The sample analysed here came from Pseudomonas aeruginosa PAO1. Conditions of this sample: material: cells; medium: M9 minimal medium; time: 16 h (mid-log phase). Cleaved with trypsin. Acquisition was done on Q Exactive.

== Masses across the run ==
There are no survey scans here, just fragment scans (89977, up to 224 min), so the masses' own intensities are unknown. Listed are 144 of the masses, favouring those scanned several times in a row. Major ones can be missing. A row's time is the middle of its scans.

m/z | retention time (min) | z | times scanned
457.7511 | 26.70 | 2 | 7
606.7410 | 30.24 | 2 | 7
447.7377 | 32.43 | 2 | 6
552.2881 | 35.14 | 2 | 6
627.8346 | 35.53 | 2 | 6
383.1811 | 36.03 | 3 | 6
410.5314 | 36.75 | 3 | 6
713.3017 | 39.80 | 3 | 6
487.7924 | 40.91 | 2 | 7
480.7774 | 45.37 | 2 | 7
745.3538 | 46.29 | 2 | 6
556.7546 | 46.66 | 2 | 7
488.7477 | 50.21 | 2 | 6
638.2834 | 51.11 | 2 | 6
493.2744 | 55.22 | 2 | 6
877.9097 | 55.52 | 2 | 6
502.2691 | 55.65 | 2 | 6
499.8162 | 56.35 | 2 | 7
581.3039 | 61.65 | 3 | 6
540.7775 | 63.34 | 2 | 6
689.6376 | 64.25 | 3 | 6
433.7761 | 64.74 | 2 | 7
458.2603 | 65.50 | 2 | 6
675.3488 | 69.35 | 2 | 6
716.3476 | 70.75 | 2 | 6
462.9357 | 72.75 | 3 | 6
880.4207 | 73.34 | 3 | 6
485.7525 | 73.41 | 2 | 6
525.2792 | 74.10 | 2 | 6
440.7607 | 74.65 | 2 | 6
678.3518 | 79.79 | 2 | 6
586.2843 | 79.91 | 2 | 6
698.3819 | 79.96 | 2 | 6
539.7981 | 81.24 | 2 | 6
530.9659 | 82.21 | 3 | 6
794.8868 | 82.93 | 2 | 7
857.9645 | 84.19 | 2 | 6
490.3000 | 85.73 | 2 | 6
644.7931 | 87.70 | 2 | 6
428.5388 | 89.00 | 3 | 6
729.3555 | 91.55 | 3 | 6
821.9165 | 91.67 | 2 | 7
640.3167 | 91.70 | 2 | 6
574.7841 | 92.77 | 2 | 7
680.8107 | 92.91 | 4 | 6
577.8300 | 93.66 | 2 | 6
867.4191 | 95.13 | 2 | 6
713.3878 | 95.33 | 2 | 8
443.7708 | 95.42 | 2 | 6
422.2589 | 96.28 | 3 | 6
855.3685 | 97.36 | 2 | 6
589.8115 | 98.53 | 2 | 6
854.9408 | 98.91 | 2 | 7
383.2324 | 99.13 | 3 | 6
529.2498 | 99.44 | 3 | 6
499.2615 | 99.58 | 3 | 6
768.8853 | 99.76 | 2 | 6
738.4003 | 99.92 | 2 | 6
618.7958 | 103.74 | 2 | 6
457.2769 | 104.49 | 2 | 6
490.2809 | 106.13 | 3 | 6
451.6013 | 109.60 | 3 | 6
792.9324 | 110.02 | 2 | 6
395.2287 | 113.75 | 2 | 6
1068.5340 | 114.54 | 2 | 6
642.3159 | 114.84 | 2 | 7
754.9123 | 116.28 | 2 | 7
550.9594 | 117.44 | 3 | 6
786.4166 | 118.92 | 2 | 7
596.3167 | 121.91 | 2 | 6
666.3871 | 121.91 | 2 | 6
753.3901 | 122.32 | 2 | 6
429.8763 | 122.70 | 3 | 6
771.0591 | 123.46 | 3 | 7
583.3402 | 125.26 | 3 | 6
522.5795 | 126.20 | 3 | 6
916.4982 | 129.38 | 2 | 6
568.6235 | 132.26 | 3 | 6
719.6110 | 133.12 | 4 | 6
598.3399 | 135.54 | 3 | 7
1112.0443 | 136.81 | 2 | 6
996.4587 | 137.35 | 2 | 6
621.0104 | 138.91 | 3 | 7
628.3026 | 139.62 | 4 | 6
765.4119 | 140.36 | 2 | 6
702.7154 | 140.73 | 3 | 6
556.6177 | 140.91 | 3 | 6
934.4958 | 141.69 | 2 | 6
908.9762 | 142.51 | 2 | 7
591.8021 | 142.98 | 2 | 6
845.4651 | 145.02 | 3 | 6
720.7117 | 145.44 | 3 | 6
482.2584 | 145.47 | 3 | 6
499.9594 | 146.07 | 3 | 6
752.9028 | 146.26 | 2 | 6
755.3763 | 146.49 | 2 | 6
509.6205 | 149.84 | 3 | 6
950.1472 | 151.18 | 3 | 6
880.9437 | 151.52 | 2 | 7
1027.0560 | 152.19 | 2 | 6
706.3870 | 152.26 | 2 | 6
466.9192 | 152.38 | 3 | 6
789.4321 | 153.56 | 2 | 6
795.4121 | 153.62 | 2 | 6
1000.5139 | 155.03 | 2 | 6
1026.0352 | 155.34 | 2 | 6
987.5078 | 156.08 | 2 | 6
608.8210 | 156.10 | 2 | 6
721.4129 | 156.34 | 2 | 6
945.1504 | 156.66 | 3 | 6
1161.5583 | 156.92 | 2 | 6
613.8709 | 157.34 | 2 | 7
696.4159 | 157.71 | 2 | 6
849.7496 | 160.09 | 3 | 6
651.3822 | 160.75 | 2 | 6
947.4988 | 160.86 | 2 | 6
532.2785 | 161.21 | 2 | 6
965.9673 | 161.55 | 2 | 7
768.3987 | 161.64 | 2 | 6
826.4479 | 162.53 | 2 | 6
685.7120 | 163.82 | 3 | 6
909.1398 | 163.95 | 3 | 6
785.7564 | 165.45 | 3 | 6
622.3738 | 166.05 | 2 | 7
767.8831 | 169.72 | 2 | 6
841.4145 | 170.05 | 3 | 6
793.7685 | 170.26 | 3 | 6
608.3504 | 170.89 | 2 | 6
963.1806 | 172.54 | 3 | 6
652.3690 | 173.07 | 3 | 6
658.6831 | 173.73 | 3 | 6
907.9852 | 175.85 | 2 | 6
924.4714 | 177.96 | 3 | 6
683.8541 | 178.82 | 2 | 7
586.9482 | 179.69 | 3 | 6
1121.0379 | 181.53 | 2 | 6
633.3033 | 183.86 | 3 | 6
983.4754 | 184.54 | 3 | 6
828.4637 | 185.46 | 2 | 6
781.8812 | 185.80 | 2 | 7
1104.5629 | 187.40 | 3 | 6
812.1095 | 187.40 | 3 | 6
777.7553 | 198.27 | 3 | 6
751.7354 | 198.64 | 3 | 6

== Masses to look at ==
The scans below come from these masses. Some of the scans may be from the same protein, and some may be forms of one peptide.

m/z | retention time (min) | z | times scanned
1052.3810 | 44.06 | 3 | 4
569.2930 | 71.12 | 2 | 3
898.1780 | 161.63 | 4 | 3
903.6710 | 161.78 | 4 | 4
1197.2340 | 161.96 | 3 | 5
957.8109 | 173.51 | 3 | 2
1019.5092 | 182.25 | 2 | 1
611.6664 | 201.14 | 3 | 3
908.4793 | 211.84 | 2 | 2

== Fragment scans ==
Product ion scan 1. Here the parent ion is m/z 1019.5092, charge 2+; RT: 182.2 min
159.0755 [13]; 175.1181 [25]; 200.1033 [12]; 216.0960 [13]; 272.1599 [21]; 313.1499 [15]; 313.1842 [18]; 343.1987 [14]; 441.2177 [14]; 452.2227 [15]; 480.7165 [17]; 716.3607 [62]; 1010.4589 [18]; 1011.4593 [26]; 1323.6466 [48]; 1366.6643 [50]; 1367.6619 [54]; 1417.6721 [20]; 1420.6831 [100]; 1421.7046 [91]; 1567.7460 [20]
Peak labels:
m/z 175.1181: y1
m/z 452.2227: y3
m/z 1323.6466: y12
m/z 1420.6831: y13
m/z 159.0755: b2
m/z 272.1599: b3
m/z 343.1987: b4
m/z 313.1842: int. IAQ
Call: SAIAQFPGTVDSILADYNR (0.90)
Protein: RNA polymerase sigma factor RpoD (rpoD, P26480)

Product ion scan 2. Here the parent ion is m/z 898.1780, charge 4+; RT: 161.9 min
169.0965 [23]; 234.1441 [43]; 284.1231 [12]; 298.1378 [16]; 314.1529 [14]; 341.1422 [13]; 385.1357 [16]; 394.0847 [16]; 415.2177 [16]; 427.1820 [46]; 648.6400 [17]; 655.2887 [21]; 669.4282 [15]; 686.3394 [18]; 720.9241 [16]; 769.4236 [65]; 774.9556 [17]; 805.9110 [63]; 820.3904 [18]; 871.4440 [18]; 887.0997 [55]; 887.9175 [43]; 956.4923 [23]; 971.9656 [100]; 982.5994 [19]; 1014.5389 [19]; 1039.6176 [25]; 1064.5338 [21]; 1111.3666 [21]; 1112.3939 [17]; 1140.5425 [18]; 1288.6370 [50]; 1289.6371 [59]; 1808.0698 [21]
Peak labels:
m/z 234.1441: y2
m/z 1288.6370: y12
m/z 887.9175: y16++
m/z 971.9656: y18++
m/z 415.2177: b4
m/z 298.1378: b3-H2O
m/z 385.1357: int. PDDG
m/z 427.1820: int. PAEE
m/z 655.2887: int. PAEEVE
m/z 1289.6371: y12 iso1
Call: LSDVLSGYIDPDDGSLPAEEVEPVNLKDDSADSK (0.60); alternatively something unlisted (0.40)
Protein: RNA polymerase sigma factor RpoD (rpoD, P26480), if the peptide is right

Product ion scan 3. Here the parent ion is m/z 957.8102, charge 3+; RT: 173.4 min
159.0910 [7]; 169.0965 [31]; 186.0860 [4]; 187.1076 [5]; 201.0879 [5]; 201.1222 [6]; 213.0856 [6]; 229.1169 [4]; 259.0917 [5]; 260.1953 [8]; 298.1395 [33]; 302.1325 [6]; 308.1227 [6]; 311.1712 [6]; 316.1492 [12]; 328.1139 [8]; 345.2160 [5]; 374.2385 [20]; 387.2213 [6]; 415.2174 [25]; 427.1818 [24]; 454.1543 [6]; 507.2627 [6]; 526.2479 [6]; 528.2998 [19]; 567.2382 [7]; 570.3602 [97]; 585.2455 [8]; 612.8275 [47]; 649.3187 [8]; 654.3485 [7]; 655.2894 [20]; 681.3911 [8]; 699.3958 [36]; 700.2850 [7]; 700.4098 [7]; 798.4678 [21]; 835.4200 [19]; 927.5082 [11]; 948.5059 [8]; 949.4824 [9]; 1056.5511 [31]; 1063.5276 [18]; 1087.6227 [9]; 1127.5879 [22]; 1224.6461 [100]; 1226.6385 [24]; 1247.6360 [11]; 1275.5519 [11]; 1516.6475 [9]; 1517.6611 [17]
Peak labels:
m/z 260.1953: y2
m/z 374.2385: y3
m/z 570.3602: y5
m/z 699.3958: y6
m/z 798.4678: y7
m/z 927.5082: y8
m/z 1056.5511: y9
m/z 1127.5879: y10
m/z 1224.6461: y11
m/z 612.8275: y11++
m/z 201.1222: b2
m/z 316.1492: b3
m/z 415.2174: b4
m/z 528.2998: b5
m/z 835.4200: b8
m/z 948.5059: b9
m/z 1063.5276: b10
m/z 681.3911: y6-H2O
m/z 298.1395: b3-H2O
m/z 654.3485: b7-H2O
m/z 387.2213: a4
m/z 169.0965: int. PA
m/z 201.0879: int. AE
m/z 213.0856: int. DP
m/z 229.1169: int. ID
m/z 259.0917: int. EE
m/z 302.1325: int. SDV
m/z 308.1227: int. SGY
m/z 311.1712: int. PVN
m/z 328.1139: int. DPD
m/z 427.1818: int. PAEE
m/z 526.2479: int. PAEEV
m/z 585.2455: int. PDDGSL
m/z 655.2894: int. PAEEVE
Call: LSDVLSGYIDPDDGSLPAEEVEPVNLK (0.99)
Protein: RNA polymerase sigma factor RpoD (rpoD, P26480)

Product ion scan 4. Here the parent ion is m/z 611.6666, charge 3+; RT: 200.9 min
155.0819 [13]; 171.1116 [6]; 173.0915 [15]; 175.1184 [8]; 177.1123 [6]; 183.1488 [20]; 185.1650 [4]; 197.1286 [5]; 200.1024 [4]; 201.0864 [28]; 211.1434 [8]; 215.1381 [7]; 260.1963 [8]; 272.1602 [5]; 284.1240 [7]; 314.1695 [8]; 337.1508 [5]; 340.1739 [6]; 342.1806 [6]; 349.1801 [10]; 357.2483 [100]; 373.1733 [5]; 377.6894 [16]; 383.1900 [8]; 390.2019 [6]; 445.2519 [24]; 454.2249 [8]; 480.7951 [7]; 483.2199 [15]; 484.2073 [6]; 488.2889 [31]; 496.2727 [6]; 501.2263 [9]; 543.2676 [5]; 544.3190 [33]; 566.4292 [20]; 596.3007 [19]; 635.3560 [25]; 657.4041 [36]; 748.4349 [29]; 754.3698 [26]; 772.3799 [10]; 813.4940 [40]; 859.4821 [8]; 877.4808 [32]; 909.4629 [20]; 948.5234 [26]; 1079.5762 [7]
Peak labels:
m/z 260.1963: y2
m/z 357.2483: y3
m/z 488.2889: y4
m/z 635.3560: y5
m/z 748.4349: y6
m/z 877.4808: y7
m/z 948.5234: y8
m/z 200.1024: b2
m/z 501.2263: b5
m/z 772.3799: b8
m/z 284.1240: b3-NH3
m/z 483.2199: b5-H2O
m/z 596.3007: b6-H2O
m/z 754.3698: b8-H2O
m/z 155.0819: int. AT-H2O
m/z 171.1116: int. GL
m/z 173.0915: int. AT
m/z 197.1286: int. LT-H2O
m/z 201.0864: int. AE
m/z 215.1381: int. LT
m/z 272.1602: int. LTG
m/z 314.1695: int. AEL
m/z 342.1806: int. MPI
m/z 373.1733: int. ATAE
m/z 390.2019: int. ELF
Call: QATAELTGLAELFMPIK (0.99)
Protein: RNA polymerase sigma factor RpoD (rpoD, P26480)
Probable co-eluting peptide: LPGLDAAAAEIGVLVQAAR, charge 3, m/z 612.35; its peaks: y1 175.1184, b2 211.1434, y4 445.2519, b5 496.2727, y5 544.3190, y6 657.4041, y8 813.4940, b10 909.4629, b12 1079.5762

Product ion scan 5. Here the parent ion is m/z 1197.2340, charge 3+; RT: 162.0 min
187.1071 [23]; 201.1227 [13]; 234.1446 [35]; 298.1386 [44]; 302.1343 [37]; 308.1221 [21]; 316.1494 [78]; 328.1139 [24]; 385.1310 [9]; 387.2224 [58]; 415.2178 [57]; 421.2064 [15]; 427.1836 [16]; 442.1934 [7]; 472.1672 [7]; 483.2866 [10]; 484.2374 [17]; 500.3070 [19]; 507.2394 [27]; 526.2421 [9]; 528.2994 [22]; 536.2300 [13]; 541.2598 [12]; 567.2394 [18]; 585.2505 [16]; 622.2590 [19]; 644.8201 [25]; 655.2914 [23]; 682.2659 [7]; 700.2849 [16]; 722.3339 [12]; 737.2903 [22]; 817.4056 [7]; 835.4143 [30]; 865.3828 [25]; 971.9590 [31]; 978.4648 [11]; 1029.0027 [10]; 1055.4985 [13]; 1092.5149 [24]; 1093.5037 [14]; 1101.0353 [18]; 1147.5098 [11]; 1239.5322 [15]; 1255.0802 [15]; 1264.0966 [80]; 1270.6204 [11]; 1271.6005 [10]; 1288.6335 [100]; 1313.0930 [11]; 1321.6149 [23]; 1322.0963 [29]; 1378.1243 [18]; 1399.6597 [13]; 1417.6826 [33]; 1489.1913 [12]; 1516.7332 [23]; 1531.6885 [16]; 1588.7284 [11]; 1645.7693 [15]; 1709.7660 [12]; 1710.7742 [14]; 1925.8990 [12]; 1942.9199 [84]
Compared with scan 3, the neutral mass is about 718.27 Da heavier. Shared peaks include scan 3's b2, b3, b4, b5 and b8. Moved by the same mass: scan 3's y2 to 978.4648 (y9 here), y3 to 1092.5149 (y10 here), y5 to 1288.6335 (y12 here), y6 to 1417.6826 (y13 here), y7 to 1516.7332 (y14 here).
Peak labels:
m/z 234.1446: y2
m/z 507.2394: y5
m/z 622.2590: y6
m/z 737.2903: y7
m/z 865.3828: y8
m/z 978.4648: y9
m/z 1092.5149: y10
m/z 1288.6335: y12
m/z 644.8201: y12++
m/z 1417.6826: y13
m/z 1516.7332: y14
m/z 1645.7693: y15
m/z 1942.9199: y18
m/z 971.9590: y18++
m/z 1264.0966: y24++
m/z 1321.6149: y25++
m/z 1378.1243: y26++
m/z 1531.6885: y29++
m/z 201.1227: b2
m/z 316.1494: b3
m/z 415.2178: b4
m/z 528.2994: b5
m/z 835.4143: b8
m/z 1270.6204: y12-H2O
m/z 1271.6005: y12-NH3
m/z 1399.6597: y13-H2O
m/z 1925.8990: y18-NH3
m/z 1255.0802: y24-H2O++
m/z 1313.0930: y25-NH3++
m/z 298.1386: b3-H2O
m/z 817.4056: b8-H2O
m/z 387.2224: a4
m/z 500.3070: a5
m/z 302.1343: int. SDV
m/z 308.1221: int. SGY
m/z 328.1139: int. DPD
m/z 385.1310: int. PDDG
m/z 421.2064: int. LSGY
m/z 427.1836: int. PAEE
m/z 472.1672: int. PDDGS
m/z 585.2505: int. PDDGSL
m/z 655.2914: int. PAEEVE
Call: LSDVLSGYIDPDDGSLPAEEVEPVNLKDDSADSK (0.99)
Protein: RNA polymerase sigma factor RpoD (rpoD, P26480)

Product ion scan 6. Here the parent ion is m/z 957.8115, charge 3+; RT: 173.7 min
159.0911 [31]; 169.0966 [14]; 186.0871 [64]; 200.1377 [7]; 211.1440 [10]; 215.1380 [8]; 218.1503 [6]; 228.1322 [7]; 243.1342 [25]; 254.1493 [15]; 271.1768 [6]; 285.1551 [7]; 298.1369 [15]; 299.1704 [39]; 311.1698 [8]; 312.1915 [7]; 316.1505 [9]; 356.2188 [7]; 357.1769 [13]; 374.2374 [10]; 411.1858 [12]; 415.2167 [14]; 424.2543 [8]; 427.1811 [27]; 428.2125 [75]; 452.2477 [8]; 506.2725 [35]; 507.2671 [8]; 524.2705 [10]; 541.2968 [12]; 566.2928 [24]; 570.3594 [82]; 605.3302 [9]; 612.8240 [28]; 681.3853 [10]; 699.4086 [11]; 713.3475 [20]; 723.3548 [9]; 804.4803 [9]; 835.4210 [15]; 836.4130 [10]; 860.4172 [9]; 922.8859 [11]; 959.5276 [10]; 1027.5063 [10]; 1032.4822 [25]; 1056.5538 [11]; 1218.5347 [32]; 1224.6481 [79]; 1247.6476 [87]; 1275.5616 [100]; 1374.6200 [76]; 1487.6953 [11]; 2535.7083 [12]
The same precursor as scan 3 and at about the same time. Recurring here: scan 3's b4, b8, y3, y5, y6, y9, y11 and y11++.
Peak labels:
m/z 374.2374: y3
m/z 570.3594: y5
m/z 699.4086: y6
m/z 1056.5538: y9
m/z 1224.6481: y11
m/z 612.8240: y11++
m/z 316.1505: b3
m/z 415.2167: b4
m/z 835.4210: b8
m/z 681.3853: y6-H2O
m/z 298.1369: b3-H2O
m/z 311.1698: int. PVN
m/z 424.2543: int. PVNL
m/z 427.1811: int. PAEE
Call: LSDVLSGYIDPDDGSLPAEEVEPVNLK (0.90)
Protein: RNA polymerase sigma factor RpoD (rpoD, P26480)
Probable co-eluting peptide: ANIEIVGGEGDFFNSFAK, charge 2, m/z 957.96; its peaks: b2 186.0871, y2 218.1503, b3 299.1704, b4 428.2125, y4 452.2477, b5 541.2968, y5 566.2928, y9 1032.4822, y11 1218.5347, y12 1275.5616, y13 1374.6200

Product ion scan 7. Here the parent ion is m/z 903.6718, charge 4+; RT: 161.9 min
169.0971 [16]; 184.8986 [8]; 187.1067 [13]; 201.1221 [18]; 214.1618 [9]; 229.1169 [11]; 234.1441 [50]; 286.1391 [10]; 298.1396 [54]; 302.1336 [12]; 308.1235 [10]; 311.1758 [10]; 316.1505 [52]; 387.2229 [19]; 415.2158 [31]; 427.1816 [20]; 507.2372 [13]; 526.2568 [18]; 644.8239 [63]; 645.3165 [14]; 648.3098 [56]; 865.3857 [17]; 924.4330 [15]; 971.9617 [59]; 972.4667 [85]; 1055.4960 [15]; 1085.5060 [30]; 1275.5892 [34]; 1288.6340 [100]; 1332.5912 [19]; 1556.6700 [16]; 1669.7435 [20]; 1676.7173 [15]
Peak labels:
m/z 234.1441: y2
m/z 507.2372: y5
m/z 865.3857: y8
m/z 1288.6340: y12
m/z 644.8239: y12++
m/z 971.9617: y18++
m/z 648.3098: y18+++
m/z 1332.5912: y25++
m/z 201.1221: b2
m/z 316.1505: b3
m/z 415.2158: b4
m/z 1275.5892: b12
m/z 1556.6700: b15
m/z 1669.7435: b16
m/z 298.1396: b3-H2O
m/z 387.2229: a4
m/z 169.0971: int. PA
m/z 229.1169: int. ID
m/z 302.1336: int. SDV
m/z 308.1235: int. SGY
m/z 427.1816: int. PAEE
m/z 972.4667: y18++ iso1
Call: LSDVLSGYIDPDDGSLPAEEVEPVNLKDDSADSK, carrying a sodium ion in place of a proton (+21.982 Da) at an undetermined site (0.40); alternatively something unlisted (0.60)
Protein: RNA polymerase sigma factor RpoD (rpoD, P26480), if the peptide is right

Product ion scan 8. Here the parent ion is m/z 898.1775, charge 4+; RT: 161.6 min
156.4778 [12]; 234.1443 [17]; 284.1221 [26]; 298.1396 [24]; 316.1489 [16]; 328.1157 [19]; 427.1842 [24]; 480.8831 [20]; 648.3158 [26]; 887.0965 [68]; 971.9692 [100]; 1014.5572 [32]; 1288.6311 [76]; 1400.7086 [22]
Same neutral mass as scan 5, at another charge and at about the same time. Recurring here: that scan's b3, y2, y12 and y18++.
Peak labels:
m/z 234.1443: y2
m/z 1288.6311: y12
m/z 971.9692: y18++
m/z 648.3158: y18+++
m/z 316.1489: b3
m/z 298.1396: b3-H2O
m/z 328.1157: int. DPD
m/z 427.1842: int. PAEE
Call: LSDVLSGYIDPDDGSLPAEEVEPVNLKDDSADSK (0.60); alternatively something unlisted (0.40)
Protein: RNA polymerase sigma factor RpoD (rpoD, P26480), if the peptide is right

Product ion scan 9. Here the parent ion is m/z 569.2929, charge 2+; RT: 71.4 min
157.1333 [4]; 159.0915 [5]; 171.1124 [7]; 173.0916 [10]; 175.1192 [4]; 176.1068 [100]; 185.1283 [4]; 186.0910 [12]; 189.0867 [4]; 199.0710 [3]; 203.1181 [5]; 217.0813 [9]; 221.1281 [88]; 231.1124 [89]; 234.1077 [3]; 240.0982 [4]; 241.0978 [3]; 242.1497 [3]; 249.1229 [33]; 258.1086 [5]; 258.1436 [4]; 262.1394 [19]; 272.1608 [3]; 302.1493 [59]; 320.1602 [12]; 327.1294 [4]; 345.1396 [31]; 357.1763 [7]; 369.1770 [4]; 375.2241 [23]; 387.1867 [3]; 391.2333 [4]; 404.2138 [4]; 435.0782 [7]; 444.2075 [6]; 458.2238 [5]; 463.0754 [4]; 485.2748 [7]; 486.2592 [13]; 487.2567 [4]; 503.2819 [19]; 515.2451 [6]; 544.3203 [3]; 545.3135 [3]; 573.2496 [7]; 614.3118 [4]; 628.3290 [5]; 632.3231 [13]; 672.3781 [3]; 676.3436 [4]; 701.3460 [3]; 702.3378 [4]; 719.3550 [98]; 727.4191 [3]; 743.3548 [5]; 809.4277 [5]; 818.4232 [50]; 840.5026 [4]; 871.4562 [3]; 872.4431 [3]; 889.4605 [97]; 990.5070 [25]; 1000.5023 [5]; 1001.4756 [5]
Peak labels:
m/z 262.1394: y2
m/z 375.2241: y3
m/z 503.2819: y4
m/z 632.3231: y5
m/z 719.3550: y6
m/z 818.4232: y7
m/z 889.4605: y8
m/z 990.5070: y9
m/z 249.1229: b2
m/z 320.1602: b3
m/z 485.2748: y4-H2O
m/z 486.2592: y4-NH3
m/z 614.3118: y5-H2O
m/z 701.3460: y6-H2O
m/z 871.4562: y8-H2O
m/z 231.1124: b2-H2O
m/z 302.1493: b3-H2O
m/z 221.1281: a2
m/z 171.1124: int. AV
m/z 173.0916: int. TA
m/z 189.0867: int. SE-CO
m/z 199.0710: int. SE-H2O
m/z 217.0813: int. SE
m/z 240.0982: int. EQ-H2O
m/z 242.1497: int. QL
m/z 258.1086: int. EQ
m/z 258.1436: int. AVS
m/z 272.1608: int. TAV
m/z 327.1294: int. SEQ-H2O
m/z 345.1396: int. SEQ
m/z 357.1763: int. QLD
m/z 387.1867: int. AVSE
m/z 444.2075: int. VSEQ
m/z 458.2238: int. SEQL
Call: FTAVSEQLDK (0.99)
Protein: RNA polymerase sigma factor RpoD (rpoD, P26480)

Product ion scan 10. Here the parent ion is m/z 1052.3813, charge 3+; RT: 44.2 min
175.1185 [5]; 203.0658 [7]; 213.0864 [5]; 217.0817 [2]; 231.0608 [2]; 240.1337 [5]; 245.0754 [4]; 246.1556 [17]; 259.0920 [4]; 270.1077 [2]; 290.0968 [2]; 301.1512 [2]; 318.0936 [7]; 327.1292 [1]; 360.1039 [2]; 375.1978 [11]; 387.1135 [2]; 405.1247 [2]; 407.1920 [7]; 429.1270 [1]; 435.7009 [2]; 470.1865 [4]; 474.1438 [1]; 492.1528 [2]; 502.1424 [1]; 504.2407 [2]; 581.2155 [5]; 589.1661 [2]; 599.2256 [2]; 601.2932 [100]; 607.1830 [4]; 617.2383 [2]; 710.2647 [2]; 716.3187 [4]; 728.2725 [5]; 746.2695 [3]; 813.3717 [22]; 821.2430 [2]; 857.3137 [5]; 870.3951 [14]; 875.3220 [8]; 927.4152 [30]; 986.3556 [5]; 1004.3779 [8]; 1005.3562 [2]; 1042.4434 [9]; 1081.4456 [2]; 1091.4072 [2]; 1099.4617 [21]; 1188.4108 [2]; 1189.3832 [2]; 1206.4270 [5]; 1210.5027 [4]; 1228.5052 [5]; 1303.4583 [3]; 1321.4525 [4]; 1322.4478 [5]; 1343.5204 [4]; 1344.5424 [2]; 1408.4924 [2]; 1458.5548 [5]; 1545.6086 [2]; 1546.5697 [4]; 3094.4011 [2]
Peak labels:
m/z 175.1185: y1
m/z 246.1556: y2
m/z 375.1978: y3
m/z 504.2407: y4
m/z 601.2932: y5
m/z 301.1512: y5++
m/z 716.3187: y6
m/z 813.3717: y7
m/z 407.1920: y7++
m/z 870.3951: y8
m/z 435.7009: y8++
m/z 927.4152: y9
m/z 1042.4434: y10
m/z 1099.4617: y11
m/z 1228.5052: y12
m/z 1343.5204: y13
m/z 1458.5548: y14
m/z 617.2383: b5
m/z 875.3220: b7
m/z 1091.4072: b9
m/z 1206.4270: b10
m/z 1321.4525: b11
m/z 1408.4924: b12
m/z 1081.4456: y11-H2O
m/z 1210.5027: y12-H2O
m/z 240.1337: b2-H2O
m/z 470.1865: b4-H2O
m/z 599.2256: b5-H2O
m/z 728.2725: b6-H2O
m/z 857.3137: b7-H2O
m/z 986.3556: b8-H2O
m/z 1188.4108: b10-H2O
m/z 203.0658: int. SD
m/z 213.0864: int. PD
m/z 217.0817: int. ES
m/z 231.0608: int. DD
m/z 245.0754: int. DE
m/z 259.0920: int. EE
m/z 270.1077: int. GPD
m/z 290.0968: int. DSS
m/z 318.0936: int. SDD
m/z 327.1292: int. DGGP
m/z 360.1039: int. DDE
m/z 405.1247: int. SDDS
m/z 1322.4478: b11 iso1
Call: EKDDEEEESDDSSDSDDEGDGGPDPEEAR (0.99)
Protein: RNA polymerase sigma factor RpoD (rpoD, P26480)

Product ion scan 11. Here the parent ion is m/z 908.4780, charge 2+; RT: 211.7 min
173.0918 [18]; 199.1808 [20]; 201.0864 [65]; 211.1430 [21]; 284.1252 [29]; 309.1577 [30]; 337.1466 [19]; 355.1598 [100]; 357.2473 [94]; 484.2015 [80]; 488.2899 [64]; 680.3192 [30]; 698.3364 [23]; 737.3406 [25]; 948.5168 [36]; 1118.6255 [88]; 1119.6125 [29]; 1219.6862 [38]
Relative to scan 4, the neutral mass is about 17.04 Da lighter. Recurring here: that scan's y3, y4 and y8. Shifted by that mass: scan 4's b5 to 484.2015.
Peak labels:
m/z 357.2473: y3
m/z 488.2899: y4
m/z 948.5168: y8
m/z 1118.6255: y10
m/z 1219.6862: y11
m/z 284.1252: b3
m/z 355.1598: b4
m/z 484.2015: b5
m/z 698.3364: b7
m/z 337.1466: b4-H2O
m/z 680.3192: b7-H2O
m/z 737.3406: b8-H2O
m/z 173.0918: int. AT
m/z 201.0864: int. AE
m/z 211.1430: int. PI
Call: [Gln->pyro-Glu]-QATAELTGLAELFMPIK (0.99)
Protein: RNA polymerase sigma factor RpoD (rpoD, P26480)

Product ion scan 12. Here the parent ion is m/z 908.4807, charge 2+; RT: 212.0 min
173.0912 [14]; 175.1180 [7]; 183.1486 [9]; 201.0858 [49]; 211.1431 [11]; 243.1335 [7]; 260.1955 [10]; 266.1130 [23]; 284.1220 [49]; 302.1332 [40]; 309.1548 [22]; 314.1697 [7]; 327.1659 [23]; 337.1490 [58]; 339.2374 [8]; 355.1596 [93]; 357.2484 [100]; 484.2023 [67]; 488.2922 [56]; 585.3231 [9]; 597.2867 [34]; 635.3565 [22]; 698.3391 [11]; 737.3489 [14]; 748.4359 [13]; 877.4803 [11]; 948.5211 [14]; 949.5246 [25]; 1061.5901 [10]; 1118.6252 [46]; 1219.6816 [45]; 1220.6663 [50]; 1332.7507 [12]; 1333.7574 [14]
Same precursor as scan 11 and at about the same time. The peaks in common include that scan's b4, b5, b7, y3, y4, y8, y10 and y11.
Peak labels:
m/z 260.1955: y2
m/z 357.2484: y3
m/z 488.2922: y4
m/z 635.3565: y5
m/z 748.4359: y6
m/z 877.4803: y7
m/z 948.5211: y8
m/z 1061.5901: y9
m/z 1118.6252: y10
m/z 1219.6816: y11
m/z 1332.7507: y12
m/z 284.1220: b3
m/z 355.1596: b4
m/z 484.2023: b5
m/z 597.2867: b6
m/z 698.3391: b7
m/z 339.2374: y3-H2O
m/z 266.1130: b3-H2O
m/z 337.1490: b4-H2O
m/z 737.3489: b8-H2O
m/z 327.1659: a4
m/z 173.0912: int. AT
m/z 183.1486: int. PI-CO
m/z 201.0858: int. AE
m/z 211.1431: int. PI
m/z 243.1335: int. EL
m/z 302.1332: int. TAE
m/z 314.1697: int. AEL
m/z 1333.7574: y12 iso1
Call: [Gln->pyro-Glu]-QATAELTGLAELFMPIK (0.99)
Protein: RNA polymerase sigma factor RpoD (rpoD, P26480)

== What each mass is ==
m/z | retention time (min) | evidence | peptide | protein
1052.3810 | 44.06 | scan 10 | EKDDEEEESDDSSDSDDEGDGGPDPEEAR | rpoD
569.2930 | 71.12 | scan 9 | FTAVSEQLDK | rpoD
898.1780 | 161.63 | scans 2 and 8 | LSDVLSGYIDPDDGSLPAEEVEPVNLKDDSADSK (uncertain) | rpoD, if the peptide is right
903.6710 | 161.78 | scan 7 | LSDVLSGYIDPDDGSLPAEEVEPVNLKDDSADSK + a sodium ion in place of a proton (+21.982 Da) (site open) (only a guess) | rpoD, if the peptide is right
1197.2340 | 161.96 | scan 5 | LSDVLSGYIDPDDGSLPAEEVEPVNLKDDSADSK | rpoD
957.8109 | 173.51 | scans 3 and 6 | LSDVLSGYIDPDDGSLPAEEVEPVNLK | rpoD
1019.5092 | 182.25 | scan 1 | SAIAQFPGTVDSILADYNR | rpoD
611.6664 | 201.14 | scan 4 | QATAELTGLAELFMPIK | rpoD
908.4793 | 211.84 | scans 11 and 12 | [Gln->pyro-Glu]-QATAELTGLAELFMPIK | rpoD

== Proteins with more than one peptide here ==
- Scans 1, 3, 4, 5, 6, 9, 10, 11 and 12: 6 peptides of RNA polymerase sigma factor RpoD (rpoD, P26480). These scans cover residues 134-152, 160-222, 225-234 and 248-264 of its 617 residues. Scans 2, 7 and 8 may belong here too.